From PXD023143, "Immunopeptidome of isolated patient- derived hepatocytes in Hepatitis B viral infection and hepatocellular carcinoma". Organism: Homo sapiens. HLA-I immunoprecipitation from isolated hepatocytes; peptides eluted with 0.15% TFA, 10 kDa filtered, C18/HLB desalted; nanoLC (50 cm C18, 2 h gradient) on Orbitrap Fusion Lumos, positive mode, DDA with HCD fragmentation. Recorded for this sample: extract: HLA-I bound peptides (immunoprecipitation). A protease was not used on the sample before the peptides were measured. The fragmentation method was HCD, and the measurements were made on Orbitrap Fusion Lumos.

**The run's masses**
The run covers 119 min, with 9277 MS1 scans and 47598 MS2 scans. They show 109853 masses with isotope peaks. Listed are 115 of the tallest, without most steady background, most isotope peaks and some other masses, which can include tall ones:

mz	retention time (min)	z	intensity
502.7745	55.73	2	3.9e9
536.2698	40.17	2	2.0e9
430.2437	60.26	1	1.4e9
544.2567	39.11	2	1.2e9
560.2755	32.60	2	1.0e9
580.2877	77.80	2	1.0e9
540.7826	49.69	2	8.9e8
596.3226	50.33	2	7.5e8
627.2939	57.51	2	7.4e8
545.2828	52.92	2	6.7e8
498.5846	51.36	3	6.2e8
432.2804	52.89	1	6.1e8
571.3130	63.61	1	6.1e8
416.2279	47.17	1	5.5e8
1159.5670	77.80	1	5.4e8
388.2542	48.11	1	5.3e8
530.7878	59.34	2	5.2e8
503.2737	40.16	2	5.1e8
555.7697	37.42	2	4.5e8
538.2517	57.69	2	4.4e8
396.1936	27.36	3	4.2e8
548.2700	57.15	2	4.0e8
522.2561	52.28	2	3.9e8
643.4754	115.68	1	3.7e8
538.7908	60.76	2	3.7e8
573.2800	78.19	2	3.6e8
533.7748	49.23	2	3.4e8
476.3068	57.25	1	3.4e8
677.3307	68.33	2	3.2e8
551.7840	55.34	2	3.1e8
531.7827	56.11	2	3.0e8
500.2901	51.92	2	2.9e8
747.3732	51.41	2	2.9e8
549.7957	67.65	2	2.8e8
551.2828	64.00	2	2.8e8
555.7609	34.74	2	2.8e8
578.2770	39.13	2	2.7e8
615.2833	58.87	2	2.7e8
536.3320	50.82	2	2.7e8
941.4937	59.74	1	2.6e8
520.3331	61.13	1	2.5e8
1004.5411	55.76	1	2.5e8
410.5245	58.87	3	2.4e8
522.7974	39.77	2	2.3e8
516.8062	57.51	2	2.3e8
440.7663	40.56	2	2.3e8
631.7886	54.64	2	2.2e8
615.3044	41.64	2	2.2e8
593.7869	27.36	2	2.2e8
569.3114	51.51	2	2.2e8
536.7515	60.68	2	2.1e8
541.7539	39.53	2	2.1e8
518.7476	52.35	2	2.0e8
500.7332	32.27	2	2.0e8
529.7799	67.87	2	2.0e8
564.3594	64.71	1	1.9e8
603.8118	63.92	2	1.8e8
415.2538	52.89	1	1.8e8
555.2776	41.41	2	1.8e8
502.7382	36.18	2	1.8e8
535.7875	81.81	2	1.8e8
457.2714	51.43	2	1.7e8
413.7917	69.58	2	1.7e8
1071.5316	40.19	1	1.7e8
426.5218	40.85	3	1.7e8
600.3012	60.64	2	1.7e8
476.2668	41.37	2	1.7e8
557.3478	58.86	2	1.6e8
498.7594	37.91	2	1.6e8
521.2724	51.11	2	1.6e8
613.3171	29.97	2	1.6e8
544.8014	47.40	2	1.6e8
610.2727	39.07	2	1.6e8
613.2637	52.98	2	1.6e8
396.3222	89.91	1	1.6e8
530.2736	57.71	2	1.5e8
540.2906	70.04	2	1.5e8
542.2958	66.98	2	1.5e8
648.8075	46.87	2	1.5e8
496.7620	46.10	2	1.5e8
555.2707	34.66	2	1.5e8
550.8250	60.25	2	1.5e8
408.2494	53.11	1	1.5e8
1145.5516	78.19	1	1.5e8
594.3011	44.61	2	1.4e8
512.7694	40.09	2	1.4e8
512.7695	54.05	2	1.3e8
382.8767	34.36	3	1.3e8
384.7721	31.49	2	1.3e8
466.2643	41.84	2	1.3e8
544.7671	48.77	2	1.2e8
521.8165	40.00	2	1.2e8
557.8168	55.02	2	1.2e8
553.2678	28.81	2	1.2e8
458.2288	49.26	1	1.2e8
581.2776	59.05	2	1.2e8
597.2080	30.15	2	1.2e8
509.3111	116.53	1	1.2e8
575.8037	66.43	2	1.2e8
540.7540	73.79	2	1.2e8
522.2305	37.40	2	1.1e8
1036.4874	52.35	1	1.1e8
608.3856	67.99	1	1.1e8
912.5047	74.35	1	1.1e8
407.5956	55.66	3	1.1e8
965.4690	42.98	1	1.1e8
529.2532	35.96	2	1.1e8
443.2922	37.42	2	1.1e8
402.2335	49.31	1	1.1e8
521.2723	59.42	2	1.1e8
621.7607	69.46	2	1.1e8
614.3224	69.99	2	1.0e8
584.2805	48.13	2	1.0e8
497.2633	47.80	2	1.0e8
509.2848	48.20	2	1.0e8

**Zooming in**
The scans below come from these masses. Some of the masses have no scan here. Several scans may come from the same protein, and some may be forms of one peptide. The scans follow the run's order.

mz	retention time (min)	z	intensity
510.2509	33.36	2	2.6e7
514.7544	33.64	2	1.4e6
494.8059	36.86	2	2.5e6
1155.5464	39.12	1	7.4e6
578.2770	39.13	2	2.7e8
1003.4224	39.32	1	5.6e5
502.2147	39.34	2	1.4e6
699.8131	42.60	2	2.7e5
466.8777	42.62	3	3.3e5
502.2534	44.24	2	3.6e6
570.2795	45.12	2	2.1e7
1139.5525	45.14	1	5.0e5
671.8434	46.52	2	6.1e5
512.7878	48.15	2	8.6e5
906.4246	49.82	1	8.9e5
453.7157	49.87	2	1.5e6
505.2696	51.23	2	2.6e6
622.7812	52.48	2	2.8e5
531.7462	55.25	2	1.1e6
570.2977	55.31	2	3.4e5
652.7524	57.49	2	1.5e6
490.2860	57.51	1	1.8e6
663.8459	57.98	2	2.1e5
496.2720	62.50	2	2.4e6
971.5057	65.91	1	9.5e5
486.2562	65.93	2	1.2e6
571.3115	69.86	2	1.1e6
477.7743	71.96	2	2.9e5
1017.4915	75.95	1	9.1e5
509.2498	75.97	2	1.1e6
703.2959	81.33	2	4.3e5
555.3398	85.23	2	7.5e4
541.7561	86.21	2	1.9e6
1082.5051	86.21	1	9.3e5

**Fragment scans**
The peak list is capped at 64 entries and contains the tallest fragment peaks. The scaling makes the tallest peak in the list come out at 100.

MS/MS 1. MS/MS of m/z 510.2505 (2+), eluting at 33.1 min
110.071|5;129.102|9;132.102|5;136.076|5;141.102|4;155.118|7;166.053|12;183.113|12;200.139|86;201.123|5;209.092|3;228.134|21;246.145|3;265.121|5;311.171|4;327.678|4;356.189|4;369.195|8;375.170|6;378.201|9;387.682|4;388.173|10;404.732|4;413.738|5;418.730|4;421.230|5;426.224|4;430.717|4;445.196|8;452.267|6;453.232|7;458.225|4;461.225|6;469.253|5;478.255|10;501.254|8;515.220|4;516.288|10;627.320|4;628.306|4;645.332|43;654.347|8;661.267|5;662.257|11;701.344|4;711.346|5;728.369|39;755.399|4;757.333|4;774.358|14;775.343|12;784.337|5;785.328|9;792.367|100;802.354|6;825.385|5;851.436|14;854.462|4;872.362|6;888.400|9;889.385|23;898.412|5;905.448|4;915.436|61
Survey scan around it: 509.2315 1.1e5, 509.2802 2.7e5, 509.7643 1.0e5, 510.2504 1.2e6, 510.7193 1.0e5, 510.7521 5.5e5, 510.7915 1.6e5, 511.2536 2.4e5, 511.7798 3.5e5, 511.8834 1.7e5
Candidate peptides: {"NLM(+15.99)ERNNL": "99%"}
Labelled peaks: {"132.102": "y1", "246.145": "y2", "516.288": "y4", "645.332": "y5", "792.367": "y6", "905.448": "y7", "453.232": "y7(2+)", "228.134": "b2", "375.170": "b3", "774.358": "b6", "387.682": "b6(2+)", "888.400": "b7", "627.320": "y5-H2O", "628.306": "y5-NH3", "728.369": "y6-CH4SO", "775.343": "y6-NH3", "388.173": "y6-NH3(2+)", "421.230": "y7-CH4SO(2+)", "311.171": "b3-CH4SO", "757.333": "b6-NH3", "200.139": "a2", "478.255": "prec-CH4SO(2+)"}

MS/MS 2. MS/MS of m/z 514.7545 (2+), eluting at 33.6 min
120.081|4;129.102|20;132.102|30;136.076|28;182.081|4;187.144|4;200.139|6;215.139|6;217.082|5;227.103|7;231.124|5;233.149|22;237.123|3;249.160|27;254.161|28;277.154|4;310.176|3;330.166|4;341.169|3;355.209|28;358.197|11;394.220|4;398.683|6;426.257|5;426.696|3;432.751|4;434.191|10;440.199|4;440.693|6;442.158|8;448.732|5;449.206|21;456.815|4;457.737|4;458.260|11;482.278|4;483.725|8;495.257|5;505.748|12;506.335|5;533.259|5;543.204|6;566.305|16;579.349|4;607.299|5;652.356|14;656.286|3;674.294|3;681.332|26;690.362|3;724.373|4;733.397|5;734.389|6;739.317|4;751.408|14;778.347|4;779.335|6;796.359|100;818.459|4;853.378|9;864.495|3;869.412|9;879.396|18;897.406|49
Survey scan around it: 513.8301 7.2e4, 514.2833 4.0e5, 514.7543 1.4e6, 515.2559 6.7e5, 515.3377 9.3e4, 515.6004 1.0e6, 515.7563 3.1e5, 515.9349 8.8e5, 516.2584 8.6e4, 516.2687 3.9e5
Candidate peptides: {"RPTPNDDTL": "99%"}
Labelled peaks: {"132.102": "y1", "233.149": "y2", "674.294": "y6", "254.161": "b2", "355.209": "b3", "566.305": "b5", "681.332": "b6", "341.169": "b6(2+)", "796.359": "b7", "398.683": "b7(2+)", "897.406": "b8", "449.206": "b8(2+)", "215.139": "y2-H2O", "330.166": "y3-H2O", "656.286": "y6-H2O", "778.347": "b7-H2O", "779.335": "b7-NH3", "879.396": "b8-H2O", "440.199": "b8-H2O(2+)", "440.693": "b8-NH3(2+)", "869.412": "a8", "505.748": "prec-H2O(2+)", "217.082": "int. DT", "442.158": "int. PNDD", "543.204": "int. PNDDT"}
Further peaks fit a co-eluting peptide: YIQKHPEL/2 at m/z 514.28, with b2 277.154, y3 358.197, y4 495.257, y6 751.408, y7 864.495

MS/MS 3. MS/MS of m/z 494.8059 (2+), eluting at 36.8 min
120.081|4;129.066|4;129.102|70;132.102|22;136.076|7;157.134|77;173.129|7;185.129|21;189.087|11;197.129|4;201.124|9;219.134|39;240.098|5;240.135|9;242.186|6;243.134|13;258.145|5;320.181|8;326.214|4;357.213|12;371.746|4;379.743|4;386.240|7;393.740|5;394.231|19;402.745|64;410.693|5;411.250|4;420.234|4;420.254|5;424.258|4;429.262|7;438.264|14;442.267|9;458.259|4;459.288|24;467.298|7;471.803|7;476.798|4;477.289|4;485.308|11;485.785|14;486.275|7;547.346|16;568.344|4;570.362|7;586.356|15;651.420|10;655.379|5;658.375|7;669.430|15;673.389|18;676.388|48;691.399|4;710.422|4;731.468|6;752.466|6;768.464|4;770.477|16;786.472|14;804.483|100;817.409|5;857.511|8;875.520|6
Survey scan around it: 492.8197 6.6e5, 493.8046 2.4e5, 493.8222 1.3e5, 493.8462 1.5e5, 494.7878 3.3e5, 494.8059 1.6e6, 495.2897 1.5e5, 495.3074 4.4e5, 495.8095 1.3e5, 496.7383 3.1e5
Candidate peptides: {"ALKEKVTSL": "99%"}
Labelled peaks: {"132.102": "y1", "219.134": "y2", "320.181": "y3", "547.346": "y5", "676.388": "y6", "804.483": "y7", "402.745": "y7(2+)", "459.288": "y8(2+)", "185.129": "b2", "442.267": "b4", "570.362": "b5", "669.430": "b6", "770.477": "b7", "857.511": "b8", "429.262": "b8(2+)", "201.124": "y2-H2O", "658.375": "y6-H2O", "786.472": "y7-H2O", "393.740": "y7-H2O(2+)", "394.231": "y7-NH3(2+)", "424.258": "b4-H2O", "651.420": "b6-H2O", "326.214": "b6-H2O(2+)", "752.466": "b7-H2O", "420.254": "b8-H2O(2+)", "157.134": "a2", "189.087": "int. TS", "240.135": "int. KE-H2O", "242.186": "int. LK", "258.145": "int. KE", "357.213": "int. EKV", "386.240": "int. KEK", "458.259": "int. EKVT", "485.308": "int. KEKV"}

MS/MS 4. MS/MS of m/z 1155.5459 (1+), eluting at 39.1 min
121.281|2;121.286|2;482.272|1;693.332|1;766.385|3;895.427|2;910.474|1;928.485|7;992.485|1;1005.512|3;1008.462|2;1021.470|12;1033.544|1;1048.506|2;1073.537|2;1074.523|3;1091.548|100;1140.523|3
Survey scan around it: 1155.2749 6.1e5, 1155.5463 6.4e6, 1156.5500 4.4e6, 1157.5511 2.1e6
Candidate peptides: {"LM(+15.99)ERNNLSY": "90%"}
Labelled peaks: {"766.385": "y6", "895.427": "y7", "482.272": "b4-CH4SO", "910.474": "b8-CH4SO", "1091.548": "prec-CH4SO"}

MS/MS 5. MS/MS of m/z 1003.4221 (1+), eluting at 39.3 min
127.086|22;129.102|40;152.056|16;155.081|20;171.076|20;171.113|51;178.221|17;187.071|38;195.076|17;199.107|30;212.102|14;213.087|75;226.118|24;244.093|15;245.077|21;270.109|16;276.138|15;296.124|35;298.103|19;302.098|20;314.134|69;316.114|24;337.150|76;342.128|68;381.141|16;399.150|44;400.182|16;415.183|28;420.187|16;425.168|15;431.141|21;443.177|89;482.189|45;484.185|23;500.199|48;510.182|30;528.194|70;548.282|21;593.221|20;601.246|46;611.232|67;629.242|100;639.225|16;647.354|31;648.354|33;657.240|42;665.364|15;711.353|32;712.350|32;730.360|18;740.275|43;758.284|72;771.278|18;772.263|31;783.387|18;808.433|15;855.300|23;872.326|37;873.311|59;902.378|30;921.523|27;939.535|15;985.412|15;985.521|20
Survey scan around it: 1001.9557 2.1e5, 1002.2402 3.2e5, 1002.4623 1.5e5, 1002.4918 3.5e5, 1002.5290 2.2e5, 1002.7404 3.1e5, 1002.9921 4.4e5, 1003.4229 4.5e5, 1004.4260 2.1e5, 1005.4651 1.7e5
Candidate peptides: {"TPDEGEENL": "99%"}
Labelled peaks: {"902.378": "y8", "199.107": "b2", "314.134": "b3", "443.177": "b4", "500.199": "b5", "629.242": "b6", "758.284": "b7", "872.326": "b8", "425.168": "b4-H2O", "482.189": "b5-H2O", "611.232": "b6-H2O", "740.275": "b7-H2O", "855.300": "b8-NH3", "171.113": "a2", "415.183": "a4", "601.246": "a6", "985.412": "prec-H2O", "298.103": "int. EGE-H2O", "302.098": "int. DEG", "316.114": "int. EGE", "342.128": "int. PDE", "399.150": "int. PDEG", "431.141": "int. DEGE", "528.194": "int. PDEGE", "657.240": "int. PDEGEE"}

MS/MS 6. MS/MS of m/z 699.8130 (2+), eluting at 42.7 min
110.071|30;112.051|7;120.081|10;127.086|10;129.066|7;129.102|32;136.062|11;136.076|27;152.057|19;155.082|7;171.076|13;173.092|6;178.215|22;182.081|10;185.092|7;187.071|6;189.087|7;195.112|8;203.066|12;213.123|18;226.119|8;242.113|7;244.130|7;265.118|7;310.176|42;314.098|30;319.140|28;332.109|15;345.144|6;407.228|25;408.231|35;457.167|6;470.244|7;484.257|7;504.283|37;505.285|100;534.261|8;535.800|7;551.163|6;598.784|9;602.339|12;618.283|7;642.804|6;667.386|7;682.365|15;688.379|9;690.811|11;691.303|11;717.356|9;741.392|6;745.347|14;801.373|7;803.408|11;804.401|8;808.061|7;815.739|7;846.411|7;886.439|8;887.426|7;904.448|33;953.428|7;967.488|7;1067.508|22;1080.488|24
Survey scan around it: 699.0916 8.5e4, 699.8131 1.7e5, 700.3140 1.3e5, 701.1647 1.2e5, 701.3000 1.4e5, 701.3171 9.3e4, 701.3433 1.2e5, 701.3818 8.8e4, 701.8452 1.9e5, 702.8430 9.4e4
Candidate peptides: {"DSEYTDKLQHY": "99%"}
Labelled peaks: {"182.081": "y1", "319.140": "y2", "688.379": "y5", "803.408": "y6", "904.448": "y7", "1067.508": "y8", "534.261": "y8(2+)", "598.784": "y9(2+)", "203.066": "b2", "332.109": "b3", "1080.488": "b9", "886.439": "y7-H2O", "887.426": "y7-NH3", "314.098": "b3-H2O", "690.811": "prec-H2O(2+)", "691.303": "prec-NH3(2+)", "110.071": "imm H", "136.076": "imm Y"}

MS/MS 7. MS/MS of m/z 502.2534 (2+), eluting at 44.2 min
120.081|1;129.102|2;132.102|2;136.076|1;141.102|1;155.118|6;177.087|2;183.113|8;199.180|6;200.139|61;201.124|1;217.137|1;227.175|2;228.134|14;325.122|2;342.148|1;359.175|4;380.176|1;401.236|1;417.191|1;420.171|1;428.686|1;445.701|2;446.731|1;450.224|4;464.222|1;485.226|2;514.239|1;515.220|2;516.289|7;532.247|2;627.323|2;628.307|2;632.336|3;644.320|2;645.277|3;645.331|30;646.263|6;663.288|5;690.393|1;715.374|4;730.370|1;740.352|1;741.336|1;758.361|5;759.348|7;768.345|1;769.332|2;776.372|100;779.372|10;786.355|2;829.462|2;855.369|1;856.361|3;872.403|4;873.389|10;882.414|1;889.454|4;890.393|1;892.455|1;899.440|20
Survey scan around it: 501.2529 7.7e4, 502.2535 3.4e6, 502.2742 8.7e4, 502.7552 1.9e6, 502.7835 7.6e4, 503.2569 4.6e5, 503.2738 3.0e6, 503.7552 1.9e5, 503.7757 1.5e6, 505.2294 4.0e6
Compared with scan 1, this peptide measures about 15.99 Da lighter. Recurring here: scan 1's b2, y1, y4 and y5. Moved by the same mass: that scan's b3 to 359.175, b6 to 758.361, b7 to 872.403, y6 to 776.372, y7 to 889.454.
Candidate peptides: {"NLMERNNL": "99%"}
Labelled peaks: {"132.102": "y1", "516.289": "y4", "645.331": "y5", "776.372": "y6", "889.454": "y7", "228.134": "b2", "359.175": "b3", "644.320": "b5", "758.361": "b6", "872.403": "b7", "627.323": "y5-H2O", "628.307": "y5-NH3", "759.348": "y6-NH3", "380.176": "y6-NH3(2+)", "342.148": "b3-NH3", "740.352": "b6-H2O", "741.336": "b6-NH3", "200.139": "a2", "730.370": "a6", "417.191": "int. MER", "514.239": "int. ERNN"}

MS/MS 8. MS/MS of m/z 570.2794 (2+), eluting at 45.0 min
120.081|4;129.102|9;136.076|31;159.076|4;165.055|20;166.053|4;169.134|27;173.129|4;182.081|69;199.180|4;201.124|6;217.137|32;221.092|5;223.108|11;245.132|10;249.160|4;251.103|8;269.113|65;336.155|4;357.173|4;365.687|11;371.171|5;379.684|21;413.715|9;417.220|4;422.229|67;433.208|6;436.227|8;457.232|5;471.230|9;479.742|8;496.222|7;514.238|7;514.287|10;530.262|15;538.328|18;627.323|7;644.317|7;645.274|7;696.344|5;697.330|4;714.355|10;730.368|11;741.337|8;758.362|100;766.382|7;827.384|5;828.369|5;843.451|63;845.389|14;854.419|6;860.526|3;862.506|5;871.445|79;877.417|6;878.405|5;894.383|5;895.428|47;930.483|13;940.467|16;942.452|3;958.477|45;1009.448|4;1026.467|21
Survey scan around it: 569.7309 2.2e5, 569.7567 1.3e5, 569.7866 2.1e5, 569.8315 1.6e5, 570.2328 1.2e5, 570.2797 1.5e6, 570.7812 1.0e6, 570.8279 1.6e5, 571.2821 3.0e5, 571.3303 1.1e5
Candidate peptides: {"LMERNNLSY": "99%"}
Labelled peaks: {"182.081": "y1", "269.113": "y2", "766.382": "y6", "895.428": "y7", "1026.467": "y8", "245.132": "b2", "644.317": "b5", "758.362": "b6", "379.684": "b6(2+)", "871.445": "b7", "436.227": "b7(2+)", "958.477": "b8", "479.742": "b8(2+)", "251.103": "y2-H2O", "877.417": "y7-H2O", "878.405": "y7-NH3", "1009.448": "y8-NH3", "741.337": "b6-NH3", "371.171": "b6-NH3(2+)", "854.419": "b7-NH3", "940.467": "b8-H2O", "471.230": "b8-NH3(2+)", "217.137": "a2", "730.368": "a6", "843.451": "a7", "930.483": "a8", "173.129": "int. LS-CO", "201.124": "int. LS", "514.238": "int. ERNN", "136.076": "imm Y"}

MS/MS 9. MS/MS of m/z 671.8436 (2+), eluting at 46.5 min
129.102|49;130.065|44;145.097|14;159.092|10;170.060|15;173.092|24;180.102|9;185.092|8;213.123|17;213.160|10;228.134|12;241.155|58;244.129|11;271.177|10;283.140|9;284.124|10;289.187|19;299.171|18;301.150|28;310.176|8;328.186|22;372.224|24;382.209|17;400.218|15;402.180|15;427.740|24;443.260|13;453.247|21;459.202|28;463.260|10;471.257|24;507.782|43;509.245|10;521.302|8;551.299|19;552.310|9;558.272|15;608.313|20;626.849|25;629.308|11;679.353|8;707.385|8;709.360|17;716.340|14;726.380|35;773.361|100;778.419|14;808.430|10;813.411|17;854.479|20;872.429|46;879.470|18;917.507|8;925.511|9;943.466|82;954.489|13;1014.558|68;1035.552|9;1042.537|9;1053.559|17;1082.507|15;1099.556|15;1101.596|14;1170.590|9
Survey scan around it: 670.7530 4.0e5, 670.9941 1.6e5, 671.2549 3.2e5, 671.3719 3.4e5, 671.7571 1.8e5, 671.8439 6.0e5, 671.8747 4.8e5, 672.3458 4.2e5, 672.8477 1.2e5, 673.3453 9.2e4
Candidate peptides: {"TAAGVAVGSAVGHVM(+15.99)": "99%"}
Labelled peaks: {"402.180": "y3", "459.202": "y4", "558.272": "y5", "629.308": "y6", "716.340": "y7", "773.361": "y8", "872.429": "y9", "943.466": "y10", "1042.537": "y11", "1099.556": "y12", "1170.590": "y13", "173.092": "b2", "244.129": "b3", "301.150": "b4", "400.218": "b5", "471.257": "b6", "709.360": "y8-CH4SO", "808.430": "y9-CH4SO", "879.470": "y10-CH4SO", "1035.552": "y12-CH4SO", "283.140": "b4-H2O", "382.209": "b5-H2O", "453.247": "b6-H2O", "552.310": "b7-H2O", "145.097": "a2", "372.224": "a5", "443.260": "a6", "228.134": "int. AGV", "299.171": "int. AAGV"}

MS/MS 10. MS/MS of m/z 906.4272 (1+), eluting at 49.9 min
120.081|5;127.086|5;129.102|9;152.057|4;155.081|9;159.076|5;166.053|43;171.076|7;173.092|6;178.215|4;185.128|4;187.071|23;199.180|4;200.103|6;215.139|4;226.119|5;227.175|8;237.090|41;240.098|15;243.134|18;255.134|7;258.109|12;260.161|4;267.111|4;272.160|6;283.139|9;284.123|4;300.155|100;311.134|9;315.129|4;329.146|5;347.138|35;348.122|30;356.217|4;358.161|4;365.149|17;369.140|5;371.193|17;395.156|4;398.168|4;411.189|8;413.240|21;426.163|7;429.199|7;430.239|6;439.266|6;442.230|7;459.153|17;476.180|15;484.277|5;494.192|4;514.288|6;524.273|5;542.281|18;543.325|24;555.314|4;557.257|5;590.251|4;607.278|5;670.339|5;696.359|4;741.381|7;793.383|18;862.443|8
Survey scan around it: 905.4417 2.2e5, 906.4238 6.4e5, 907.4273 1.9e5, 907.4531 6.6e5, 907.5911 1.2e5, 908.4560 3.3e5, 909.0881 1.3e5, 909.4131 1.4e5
Candidate peptides: {"DALLEQAM(+15.99)": "95%"}
Labelled peaks: {"166.053": "y1", "237.090": "y2", "365.149": "y3", "494.192": "y4", "607.278": "y5", "187.071": "b2", "300.155": "b3", "413.240": "b4", "542.281": "b5", "670.339": "b6", "741.381": "b7", "173.092": "y2-CH4SO", "347.138": "y3-H2O", "476.180": "y4-H2O", "590.251": "y5-NH3", "524.273": "b5-H2O", "159.076": "a2", "272.160": "a3", "514.288": "a5", "185.128": "int. AL", "199.180": "int. LL-CO", "200.103": "int. QA", "215.139": "int. LE-CO", "227.175": "int. LL", "240.098": "int. EQ-H2O", "243.134": "int. LE", "258.109": "int. EQ", "311.134": "int. EQA-H2O", "329.146": "int. EQA", "356.217": "int. LLE", "371.193": "int. LEQ", "442.230": "int. LEQA", "484.277": "int. LLEQ"}

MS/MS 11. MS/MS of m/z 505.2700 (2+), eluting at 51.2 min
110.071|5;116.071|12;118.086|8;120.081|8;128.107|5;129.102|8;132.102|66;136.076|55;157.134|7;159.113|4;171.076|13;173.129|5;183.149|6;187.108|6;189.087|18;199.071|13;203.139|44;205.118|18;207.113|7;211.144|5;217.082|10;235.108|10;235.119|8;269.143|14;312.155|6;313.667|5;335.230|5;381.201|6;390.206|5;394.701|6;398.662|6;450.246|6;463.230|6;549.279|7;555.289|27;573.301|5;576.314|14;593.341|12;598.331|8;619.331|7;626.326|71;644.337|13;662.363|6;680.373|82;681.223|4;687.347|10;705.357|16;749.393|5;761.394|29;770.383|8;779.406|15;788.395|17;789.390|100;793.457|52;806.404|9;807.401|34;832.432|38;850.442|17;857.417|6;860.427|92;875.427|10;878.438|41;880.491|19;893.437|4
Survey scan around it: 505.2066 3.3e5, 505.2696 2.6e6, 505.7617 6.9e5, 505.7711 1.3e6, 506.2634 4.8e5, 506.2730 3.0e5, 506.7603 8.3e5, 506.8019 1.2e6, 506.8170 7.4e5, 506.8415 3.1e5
Candidate peptides: {"ESISRAYAL": "99%"}
Labelled peaks: {"132.102": "y1", "203.139": "y2", "593.341": "y5", "680.373": "y6", "793.457": "y7", "880.491": "y8", "217.082": "b2", "573.301": "b5", "644.337": "b6", "807.401": "b7", "878.438": "b8", "576.314": "y5-NH3", "662.363": "y6-H2O", "199.071": "b2-H2O", "312.155": "b3-H2O", "555.289": "b5-H2O", "626.326": "b6-H2O", "313.667": "b6-H2O(2+)", "789.390": "b7-H2O", "860.427": "b8-H2O", "189.087": "a2", "779.406": "a7", "850.442": "a8", "207.113": "int. AY-CO", "235.108": "int. AY", "136.076": "imm Y"}

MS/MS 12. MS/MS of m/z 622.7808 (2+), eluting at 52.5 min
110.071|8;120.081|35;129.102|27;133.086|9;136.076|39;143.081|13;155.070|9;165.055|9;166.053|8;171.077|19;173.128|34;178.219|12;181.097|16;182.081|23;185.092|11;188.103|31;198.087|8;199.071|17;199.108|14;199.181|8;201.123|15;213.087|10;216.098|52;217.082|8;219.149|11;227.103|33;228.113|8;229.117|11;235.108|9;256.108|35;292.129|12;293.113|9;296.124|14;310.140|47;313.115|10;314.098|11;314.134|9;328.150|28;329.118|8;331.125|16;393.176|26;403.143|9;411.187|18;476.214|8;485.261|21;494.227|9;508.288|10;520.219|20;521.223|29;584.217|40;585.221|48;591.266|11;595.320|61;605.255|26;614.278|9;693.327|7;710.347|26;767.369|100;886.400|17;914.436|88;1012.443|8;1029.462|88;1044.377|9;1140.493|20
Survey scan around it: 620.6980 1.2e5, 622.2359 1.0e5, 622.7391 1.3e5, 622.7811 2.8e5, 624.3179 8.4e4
Candidate peptides: {"NTDFGDSGRLY": "99%"}
Labelled peaks: {"182.081": "y1", "508.288": "y4", "595.320": "y5", "710.347": "y6", "767.369": "y7", "914.436": "y8", "1029.462": "y9", "216.098": "b2", "331.125": "b3", "693.327": "y6-NH3", "1012.443": "y9-NH3", "198.087": "b2-H2O", "199.071": "b2-NH3", "313.115": "b3-H2O", "314.098": "b3-NH3", "188.103": "a2", "217.082": "int. TD", "120.081": "imm F", "136.076": "imm Y"}

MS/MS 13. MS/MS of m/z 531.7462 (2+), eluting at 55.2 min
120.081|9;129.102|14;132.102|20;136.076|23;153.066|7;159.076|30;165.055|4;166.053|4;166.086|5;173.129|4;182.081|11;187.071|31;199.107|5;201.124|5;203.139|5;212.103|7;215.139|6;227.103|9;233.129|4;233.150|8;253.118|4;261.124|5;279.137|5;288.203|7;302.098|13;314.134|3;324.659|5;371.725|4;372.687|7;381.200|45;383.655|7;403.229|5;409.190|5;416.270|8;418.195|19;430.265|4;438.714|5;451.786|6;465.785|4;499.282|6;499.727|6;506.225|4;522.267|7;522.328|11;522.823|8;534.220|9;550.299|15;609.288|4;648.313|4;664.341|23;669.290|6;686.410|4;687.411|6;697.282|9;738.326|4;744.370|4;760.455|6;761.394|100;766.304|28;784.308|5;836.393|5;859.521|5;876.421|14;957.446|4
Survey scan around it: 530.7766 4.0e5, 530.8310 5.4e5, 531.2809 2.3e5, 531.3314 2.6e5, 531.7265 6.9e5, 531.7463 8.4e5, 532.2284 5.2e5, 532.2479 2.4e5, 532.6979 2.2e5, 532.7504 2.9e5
Candidate peptides: {"DADPNFDRL": "99%"}
Labelled peaks: {"132.102": "y1", "288.203": "y2", "403.229": "y3", "550.299": "y4", "664.341": "y5", "761.394": "y6", "381.200": "y6(2+)", "876.421": "y7", "438.714": "y7(2+)", "187.071": "b2", "302.098": "b3", "744.370": "y6-NH3", "372.687": "y6-NH3(2+)", "159.076": "a2", "212.103": "int. PN", "120.081": "imm F"}

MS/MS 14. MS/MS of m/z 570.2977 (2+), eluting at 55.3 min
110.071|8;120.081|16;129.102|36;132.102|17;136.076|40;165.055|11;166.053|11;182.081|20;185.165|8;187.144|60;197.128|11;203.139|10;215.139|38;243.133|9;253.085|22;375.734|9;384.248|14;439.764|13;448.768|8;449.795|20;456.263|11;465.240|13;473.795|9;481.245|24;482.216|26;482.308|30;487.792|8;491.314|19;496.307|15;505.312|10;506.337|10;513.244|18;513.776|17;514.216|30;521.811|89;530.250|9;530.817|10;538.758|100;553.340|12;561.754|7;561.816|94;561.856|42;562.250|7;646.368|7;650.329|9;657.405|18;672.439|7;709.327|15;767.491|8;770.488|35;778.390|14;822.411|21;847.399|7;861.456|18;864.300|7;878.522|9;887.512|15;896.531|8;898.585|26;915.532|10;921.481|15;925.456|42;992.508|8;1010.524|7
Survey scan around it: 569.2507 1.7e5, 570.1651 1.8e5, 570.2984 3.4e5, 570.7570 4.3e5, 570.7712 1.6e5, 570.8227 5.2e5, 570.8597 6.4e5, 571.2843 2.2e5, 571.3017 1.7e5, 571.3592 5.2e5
Candidate peptides: {"TLFQRLQSM(+15.99)": "99%"}
Labelled peaks: {"166.053": "y1", "253.085": "y2", "650.329": "y5", "778.390": "y6", "925.456": "y7", "215.139": "b2", "646.368": "b5", "887.512": "b7", "861.456": "y7-CH4SO", "197.128": "b2-H2O", "187.144": "a2", "120.081": "imm F"}

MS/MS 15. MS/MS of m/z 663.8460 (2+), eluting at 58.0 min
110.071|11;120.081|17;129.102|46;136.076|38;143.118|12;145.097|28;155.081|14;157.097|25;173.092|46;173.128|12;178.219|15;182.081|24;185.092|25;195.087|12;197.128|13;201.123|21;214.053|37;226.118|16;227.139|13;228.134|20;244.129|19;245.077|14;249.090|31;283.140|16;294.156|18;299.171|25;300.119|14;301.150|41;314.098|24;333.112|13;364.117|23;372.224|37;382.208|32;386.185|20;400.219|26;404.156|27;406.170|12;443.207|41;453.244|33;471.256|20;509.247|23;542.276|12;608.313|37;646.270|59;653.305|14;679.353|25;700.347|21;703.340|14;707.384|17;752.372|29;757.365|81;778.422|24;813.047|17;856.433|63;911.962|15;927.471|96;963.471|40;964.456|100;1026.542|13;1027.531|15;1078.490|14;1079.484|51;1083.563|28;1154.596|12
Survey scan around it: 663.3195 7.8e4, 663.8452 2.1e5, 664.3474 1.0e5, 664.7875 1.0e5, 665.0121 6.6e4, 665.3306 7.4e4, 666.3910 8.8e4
Against scan 9, the neutral mass is about 16.00 Da lighter. The peaks in common include scan 9's b2, b3, b4, b5 and b6. Shifted by that mass: scan 9's y3 to 386.185, y4 to 443.207, y5 to 542.276, y7 to 700.347, y8 to 757.365.
Candidate peptides: {"TAAGVAVGSAVGHVM": "99%"}
Labelled peaks: {"386.185": "y3", "443.207": "y4", "542.276": "y5", "700.347": "y7", "757.365": "y8", "856.433": "y9", "927.471": "y10", "1026.542": "y11", "1083.563": "y12", "1154.596": "y13", "173.092": "b2", "244.129": "b3", "301.150": "b4", "400.219": "b5", "471.256": "b6", "155.081": "b2-H2O", "226.118": "b3-H2O", "283.140": "b4-H2O", "382.208": "b5-H2O", "453.244": "b6-H2O", "145.097": "a2", "372.224": "a5", "228.134": "int. AGV", "294.156": "int. VGH", "299.171": "int. AAGV", "110.071": "imm H"}

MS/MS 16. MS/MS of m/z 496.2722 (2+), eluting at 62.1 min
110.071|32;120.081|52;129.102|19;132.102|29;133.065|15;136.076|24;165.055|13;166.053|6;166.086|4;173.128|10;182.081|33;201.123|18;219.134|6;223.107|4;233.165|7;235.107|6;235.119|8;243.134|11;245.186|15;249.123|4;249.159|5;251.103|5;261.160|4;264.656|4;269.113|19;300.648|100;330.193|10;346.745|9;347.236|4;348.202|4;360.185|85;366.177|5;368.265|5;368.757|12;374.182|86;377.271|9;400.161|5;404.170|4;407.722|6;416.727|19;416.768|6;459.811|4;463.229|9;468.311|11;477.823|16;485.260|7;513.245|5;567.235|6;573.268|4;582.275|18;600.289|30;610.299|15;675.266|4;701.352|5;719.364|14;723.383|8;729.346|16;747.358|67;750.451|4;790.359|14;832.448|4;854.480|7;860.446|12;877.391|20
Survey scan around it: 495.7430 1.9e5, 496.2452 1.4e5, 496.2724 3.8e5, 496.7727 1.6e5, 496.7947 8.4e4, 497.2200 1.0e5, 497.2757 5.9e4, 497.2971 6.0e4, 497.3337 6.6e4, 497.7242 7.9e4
Candidate peptides: {"HPLHDFIL": "99%"}
Labelled peaks: {"132.102": "y1", "245.186": "y2", "854.480": "y7", "235.119": "b2", "348.202": "b3", "485.260": "b4", "243.134": "b4(2+)", "600.289": "b5", "300.648": "b5(2+)", "747.358": "b6", "374.182": "b6(2+)", "860.446": "b7", "330.193": "b3-H2O", "582.275": "b5-H2O", "729.346": "b6-H2O", "719.364": "a6", "832.448": "a7", "233.165": "int. FI-CO", "261.160": "int. FI", "366.177": "int. LHD", "400.161": "int. HDF", "463.229": "int. PLHD", "513.245": "int. LHDF", "610.299": "int. PLHDF", "723.383": "int. PLHDFI", "110.071": "imm H", "120.081": "imm F"}

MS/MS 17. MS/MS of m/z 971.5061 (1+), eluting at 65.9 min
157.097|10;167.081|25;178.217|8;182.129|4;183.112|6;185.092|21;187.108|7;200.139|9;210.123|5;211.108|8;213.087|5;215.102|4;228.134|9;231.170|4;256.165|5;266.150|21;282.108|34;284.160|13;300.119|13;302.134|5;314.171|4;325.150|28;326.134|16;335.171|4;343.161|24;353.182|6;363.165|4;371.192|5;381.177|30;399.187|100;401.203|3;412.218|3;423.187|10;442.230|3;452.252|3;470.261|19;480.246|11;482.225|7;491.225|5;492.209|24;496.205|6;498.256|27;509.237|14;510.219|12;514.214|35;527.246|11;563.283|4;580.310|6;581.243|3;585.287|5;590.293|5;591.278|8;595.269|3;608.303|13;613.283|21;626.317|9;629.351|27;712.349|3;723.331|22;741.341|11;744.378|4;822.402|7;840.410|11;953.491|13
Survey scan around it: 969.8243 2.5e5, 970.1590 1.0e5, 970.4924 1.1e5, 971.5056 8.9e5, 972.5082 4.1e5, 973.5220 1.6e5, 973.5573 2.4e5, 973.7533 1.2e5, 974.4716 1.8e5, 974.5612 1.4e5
Candidate peptides: {"QVDPSVDVL": "99%"}
Labelled peaks: {"231.170": "y2", "629.351": "y6", "744.378": "y7", "228.134": "b2", "343.161": "b3", "527.246": "b5", "626.317": "b6", "741.341": "b7", "840.410": "b8", "423.187": "b4-NH3", "509.237": "b5-H2O", "510.219": "b5-NH3", "608.303": "b6-H2O", "723.331": "b7-H2O", "822.402": "b8-H2O", "200.139": "a2", "953.491": "prec-H2O", "266.150": "int. PSV-H2O", "282.108": "int. DPS-H2O", "284.160": "int. PSV", "300.119": "int. DPS", "302.134": "int. SVD", "314.171": "int. VDV", "399.187": "int. VDPS", "401.203": "int. SVDV", "498.256": "int. PSVDV"}

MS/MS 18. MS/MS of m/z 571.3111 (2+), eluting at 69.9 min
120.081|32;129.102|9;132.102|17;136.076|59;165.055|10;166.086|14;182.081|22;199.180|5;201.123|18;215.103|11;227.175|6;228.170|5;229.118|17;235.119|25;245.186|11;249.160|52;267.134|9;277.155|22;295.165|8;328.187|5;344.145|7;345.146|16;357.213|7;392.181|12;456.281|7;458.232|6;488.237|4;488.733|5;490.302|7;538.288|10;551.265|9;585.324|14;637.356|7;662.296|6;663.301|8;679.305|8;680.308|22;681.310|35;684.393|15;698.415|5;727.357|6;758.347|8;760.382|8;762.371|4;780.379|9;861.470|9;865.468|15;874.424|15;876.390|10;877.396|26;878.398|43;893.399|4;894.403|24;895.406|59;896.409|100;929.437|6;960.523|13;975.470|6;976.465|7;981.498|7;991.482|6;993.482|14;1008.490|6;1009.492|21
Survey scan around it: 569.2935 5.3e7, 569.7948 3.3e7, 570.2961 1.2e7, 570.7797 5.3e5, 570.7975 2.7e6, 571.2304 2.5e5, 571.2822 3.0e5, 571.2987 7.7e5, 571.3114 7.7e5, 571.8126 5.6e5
Candidate peptides: {"VEKLDVYIY": "99%"}
Labelled peaks: {"182.081": "y1", "295.165": "y2", "458.232": "y3", "229.118": "b2", "357.213": "b3", "585.324": "b5", "684.393": "b6", "277.155": "y2-H2O", "201.123": "a2", "136.076": "imm Y"}

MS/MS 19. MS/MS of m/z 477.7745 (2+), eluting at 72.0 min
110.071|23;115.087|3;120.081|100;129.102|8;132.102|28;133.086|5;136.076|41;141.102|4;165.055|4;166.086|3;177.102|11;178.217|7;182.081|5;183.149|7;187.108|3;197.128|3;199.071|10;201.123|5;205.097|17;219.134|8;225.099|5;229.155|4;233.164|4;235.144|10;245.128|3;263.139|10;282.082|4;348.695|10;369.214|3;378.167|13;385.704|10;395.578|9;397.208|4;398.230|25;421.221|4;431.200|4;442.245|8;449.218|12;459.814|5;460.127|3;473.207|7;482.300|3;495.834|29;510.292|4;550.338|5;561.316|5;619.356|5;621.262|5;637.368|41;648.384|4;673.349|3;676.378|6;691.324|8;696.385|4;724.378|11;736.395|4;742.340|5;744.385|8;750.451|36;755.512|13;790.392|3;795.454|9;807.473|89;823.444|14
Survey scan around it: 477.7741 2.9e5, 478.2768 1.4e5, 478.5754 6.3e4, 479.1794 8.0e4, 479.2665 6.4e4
Candidate peptides: {"FGLSRYVL": "99%"}
Labelled peaks: {"132.102": "y1", "550.338": "y4", "637.368": "y5", "750.451": "y6", "807.473": "y7", "205.097": "b2", "561.316": "b5", "724.378": "b6", "823.444": "b7", "619.356": "y5-H2O", "177.102": "a2", "696.385": "a6", "795.454": "a7", "201.123": "int. LS", "235.144": "int. YV-CO", "263.139": "int. YV", "120.081": "imm F", "136.076": "imm Y"}

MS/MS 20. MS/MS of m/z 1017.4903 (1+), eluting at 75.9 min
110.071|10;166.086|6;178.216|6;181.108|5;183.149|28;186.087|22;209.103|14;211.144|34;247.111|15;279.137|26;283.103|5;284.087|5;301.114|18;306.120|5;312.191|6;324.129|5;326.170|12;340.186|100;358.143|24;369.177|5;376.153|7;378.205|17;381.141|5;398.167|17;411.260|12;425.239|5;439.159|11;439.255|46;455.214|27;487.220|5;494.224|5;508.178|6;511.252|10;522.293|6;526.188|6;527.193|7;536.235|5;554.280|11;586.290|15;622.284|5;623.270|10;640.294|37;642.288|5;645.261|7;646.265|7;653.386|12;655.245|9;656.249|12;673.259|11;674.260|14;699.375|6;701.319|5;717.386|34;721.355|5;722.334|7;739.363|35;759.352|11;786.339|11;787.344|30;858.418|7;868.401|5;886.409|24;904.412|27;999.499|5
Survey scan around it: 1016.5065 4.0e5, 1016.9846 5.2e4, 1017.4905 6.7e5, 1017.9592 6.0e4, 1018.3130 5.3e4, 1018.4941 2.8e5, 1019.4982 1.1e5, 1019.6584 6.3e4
Candidate peptides: {"NADPLEVM(+15.99)L": "99%"}
Labelled peaks: {"279.137": "y2", "378.205": "y3", "717.386": "y6", "186.087": "b2", "301.114": "b3", "398.167": "b4", "511.252": "b5", "640.294": "b6", "739.363": "b7", "653.386": "y6-CH4SO", "699.375": "y6-H2O", "381.141": "b4-NH3", "494.224": "b5-NH3", "622.284": "b6-H2O", "623.270": "b6-NH3", "721.355": "b7-H2O", "722.334": "b7-NH3", "326.170": "int. DPL", "340.186": "int. PLE", "358.143": "int. EVM(+15.99)-H2O", "376.153": "int. EVM(+15.99)", "439.255": "int. PLEV", "455.214": "int. DPLE", "586.290": "int. PLEVM(+15.99)"}

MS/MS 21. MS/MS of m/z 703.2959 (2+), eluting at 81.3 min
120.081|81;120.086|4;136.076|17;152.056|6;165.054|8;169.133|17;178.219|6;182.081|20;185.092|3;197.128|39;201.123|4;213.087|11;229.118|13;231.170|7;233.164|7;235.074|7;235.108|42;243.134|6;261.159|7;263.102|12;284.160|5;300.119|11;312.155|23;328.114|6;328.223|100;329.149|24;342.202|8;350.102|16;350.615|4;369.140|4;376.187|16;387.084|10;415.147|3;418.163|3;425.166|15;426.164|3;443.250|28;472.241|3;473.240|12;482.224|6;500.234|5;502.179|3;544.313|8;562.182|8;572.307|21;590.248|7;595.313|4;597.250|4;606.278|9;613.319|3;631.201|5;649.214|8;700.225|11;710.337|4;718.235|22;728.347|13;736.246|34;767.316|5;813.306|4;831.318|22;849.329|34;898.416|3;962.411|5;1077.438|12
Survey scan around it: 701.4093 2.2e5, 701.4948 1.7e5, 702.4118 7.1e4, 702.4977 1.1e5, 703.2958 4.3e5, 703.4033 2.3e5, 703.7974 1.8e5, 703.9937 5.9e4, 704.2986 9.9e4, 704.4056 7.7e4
Candidate peptides: {"M(+15.99)SDPDSSIIDFY": "99%"}
Labelled peaks: {"182.081": "y1", "329.149": "y2", "235.074": "b2", "350.102": "b3", "562.182": "b5", "649.214": "b6", "736.246": "b7", "849.329": "b8", "962.411": "b9", "1077.438": "b10", "426.164": "y3-H2O", "631.201": "b6-H2O", "718.235": "b7-H2O", "831.318": "b8-H2O", "898.416": "b9-CH4SO", "300.119": "int. SDP", "328.114": "int. DPD", "342.202": "int. IID", "376.187": "int. IDF", "415.147": "int. SDPD", "500.234": "int. PDSSI", "613.319": "int. PDSSII", "120.081": "imm F", "136.076": "imm Y"}

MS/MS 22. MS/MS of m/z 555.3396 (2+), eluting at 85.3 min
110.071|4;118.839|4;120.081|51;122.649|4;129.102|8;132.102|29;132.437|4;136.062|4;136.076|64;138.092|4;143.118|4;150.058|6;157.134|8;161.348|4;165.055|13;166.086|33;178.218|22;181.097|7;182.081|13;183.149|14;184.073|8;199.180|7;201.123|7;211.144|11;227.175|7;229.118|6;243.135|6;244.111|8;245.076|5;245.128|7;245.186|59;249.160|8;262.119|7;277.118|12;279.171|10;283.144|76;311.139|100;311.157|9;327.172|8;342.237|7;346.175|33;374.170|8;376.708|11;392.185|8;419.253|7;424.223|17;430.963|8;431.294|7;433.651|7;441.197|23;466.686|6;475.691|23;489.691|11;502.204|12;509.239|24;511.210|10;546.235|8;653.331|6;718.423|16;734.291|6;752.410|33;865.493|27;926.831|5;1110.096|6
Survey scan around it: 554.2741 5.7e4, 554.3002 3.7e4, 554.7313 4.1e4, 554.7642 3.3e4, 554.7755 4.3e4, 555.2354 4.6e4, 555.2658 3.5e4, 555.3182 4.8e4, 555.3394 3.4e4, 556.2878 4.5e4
Candidate peptides: {"FPTVHAVILL": "90%"}
Labelled peaks: {"132.102": "y1", "245.186": "y2", "245.128": "b2", "346.175": "b3", "327.172": "b6(2+)", "752.410": "b7", "376.708": "b7(2+)", "865.493": "b8", "227.175": "y2-H2O", "110.071": "imm H", "120.081": "imm F"}

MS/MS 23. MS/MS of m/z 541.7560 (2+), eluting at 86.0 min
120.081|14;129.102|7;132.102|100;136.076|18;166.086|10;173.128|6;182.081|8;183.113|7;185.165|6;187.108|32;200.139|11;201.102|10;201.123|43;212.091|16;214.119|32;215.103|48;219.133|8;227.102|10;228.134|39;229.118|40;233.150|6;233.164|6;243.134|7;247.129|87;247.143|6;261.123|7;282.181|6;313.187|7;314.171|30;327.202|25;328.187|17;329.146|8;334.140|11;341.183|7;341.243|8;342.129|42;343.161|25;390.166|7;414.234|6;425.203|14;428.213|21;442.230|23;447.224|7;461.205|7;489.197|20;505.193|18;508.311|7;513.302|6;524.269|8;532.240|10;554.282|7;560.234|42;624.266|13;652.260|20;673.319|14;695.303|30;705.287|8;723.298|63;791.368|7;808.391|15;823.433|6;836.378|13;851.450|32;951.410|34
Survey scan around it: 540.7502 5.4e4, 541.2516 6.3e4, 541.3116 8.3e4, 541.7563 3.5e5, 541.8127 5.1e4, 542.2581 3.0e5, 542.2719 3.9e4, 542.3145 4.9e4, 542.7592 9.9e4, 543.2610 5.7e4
Candidate peptides: {"YPEDFAIDL": "99%"}
Labelled peaks: {"132.102": "y1", "247.129": "y2", "261.123": "b2", "390.166": "b3", "505.193": "b4", "652.260": "b5", "723.298": "b6", "836.378": "b7", "951.410": "b8", "229.118": "y2-H2O", "705.287": "b6-H2O", "624.266": "a5", "695.303": "a6", "808.391": "a7", "334.140": "int. DFA", "342.129": "int. PED", "447.224": "int. DFAI", "489.197": "int. PEDF", "560.234": "int. PEDFA", "673.319": "int. PEDFAI", "120.081": "imm F", "136.076": "imm Y"}

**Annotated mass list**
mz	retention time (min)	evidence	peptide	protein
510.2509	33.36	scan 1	NLM(+15.99)ERNNL	HMGCS1
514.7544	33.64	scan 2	RPTPNDDTL	HMGCS1
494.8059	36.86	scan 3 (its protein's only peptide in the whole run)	ALKEKVTSL	MAIP1 (rests on one peptide)
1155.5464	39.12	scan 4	LM(+15.99)ERNNLSY	HMGCS1
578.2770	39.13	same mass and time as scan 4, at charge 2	LM(+15.99)ERNNLSY	HMGCS1
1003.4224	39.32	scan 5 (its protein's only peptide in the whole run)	TPDEGEENL	MTTP (rests on one peptide)
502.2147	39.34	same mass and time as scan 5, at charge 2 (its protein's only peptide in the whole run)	TPDEGEENL	MTTP (rests on one peptide)
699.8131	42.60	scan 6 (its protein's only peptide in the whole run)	DSEYTDKLQHY	EPHB2 (rests on one peptide)
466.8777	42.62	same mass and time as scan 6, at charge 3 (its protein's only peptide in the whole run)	DSEYTDKLQHY	EPHB2 (rests on one peptide)
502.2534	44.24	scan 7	NLMERNNL	HMGCS1
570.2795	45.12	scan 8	LMERNNLSY	HMGCS1
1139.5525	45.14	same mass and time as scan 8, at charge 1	LMERNNLSY	HMGCS1
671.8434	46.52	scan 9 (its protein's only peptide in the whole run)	TAAGVAVGSAVGHVM(+15.99)	CHCHD10 (rests on one peptide)
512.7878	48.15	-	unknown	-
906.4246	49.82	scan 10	DALLEQAM(+15.99)	MED24
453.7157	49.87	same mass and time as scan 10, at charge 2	DALLEQAM(+15.99)	MED24
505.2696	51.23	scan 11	ESISRAYAL	INPP5D
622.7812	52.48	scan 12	NTDFGDSGRLY	ZNF462
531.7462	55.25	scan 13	DADPNFDRL	SIK3
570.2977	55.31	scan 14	TLFQRLQSM(+15.99)	INPP5D
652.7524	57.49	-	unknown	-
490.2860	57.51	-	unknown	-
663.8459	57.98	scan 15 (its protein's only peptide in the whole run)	TAAGVAVGSAVGHVM	CHCHD10 (rests on one peptide)
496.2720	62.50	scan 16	HPLHDFIL	XRN2
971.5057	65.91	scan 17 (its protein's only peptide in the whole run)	QVDPSVDVL	RCL1 (rests on one peptide)
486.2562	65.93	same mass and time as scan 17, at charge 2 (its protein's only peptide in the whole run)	QVDPSVDVL	RCL1 (rests on one peptide)
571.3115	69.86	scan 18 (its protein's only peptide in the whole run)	VEKLDVYIY	RINT1 (rests on one peptide)
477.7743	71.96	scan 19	FGLSRYVL	BTK
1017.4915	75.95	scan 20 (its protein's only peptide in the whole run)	NADPLEVM(+15.99)L	WDTC1 (rests on one peptide)
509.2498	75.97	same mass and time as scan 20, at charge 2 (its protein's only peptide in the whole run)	NADPLEVM(+15.99)L	WDTC1 (rests on one peptide)
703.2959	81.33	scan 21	M(+15.99)SDPDSSIIDFY	XRN2
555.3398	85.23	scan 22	FPTVHAVILL	MED24
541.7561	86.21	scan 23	YPEDFAIDL	XRN2
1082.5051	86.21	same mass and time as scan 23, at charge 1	YPEDFAIDL	XRN2

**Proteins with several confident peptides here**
- Scans 1, 2, 4, 7 and 8: 3 peptides of Hydroxymethylglutaryl-CoA synthase, cytoplasmic (HMGCS1, Q01581). These scans cover residues 75-84 and 469-477 of its 520 residues.
- Scans 10 and 22: 2 peptides of Mediator of RNA polymerase II transcription subunit 24 (MED24, O75448). These scans cover residues 44-51 and 241-250 of its 989 residues.
- Scans 11 and 14: 2 peptides of Phosphatidylinositol 3,4,5-trisphosphate 5-phosphatase 1 (INPP5D, Q92835). These scans cover residues 34-42 and 163-171 of its 1189 residues.
- Scans 16, 21 and 23: 3 peptides of 5'-3' exoribonuclease 2 (XRN2, Q9H0D6). These scans cover residues 618-637 and 690-697 of its 950 residues.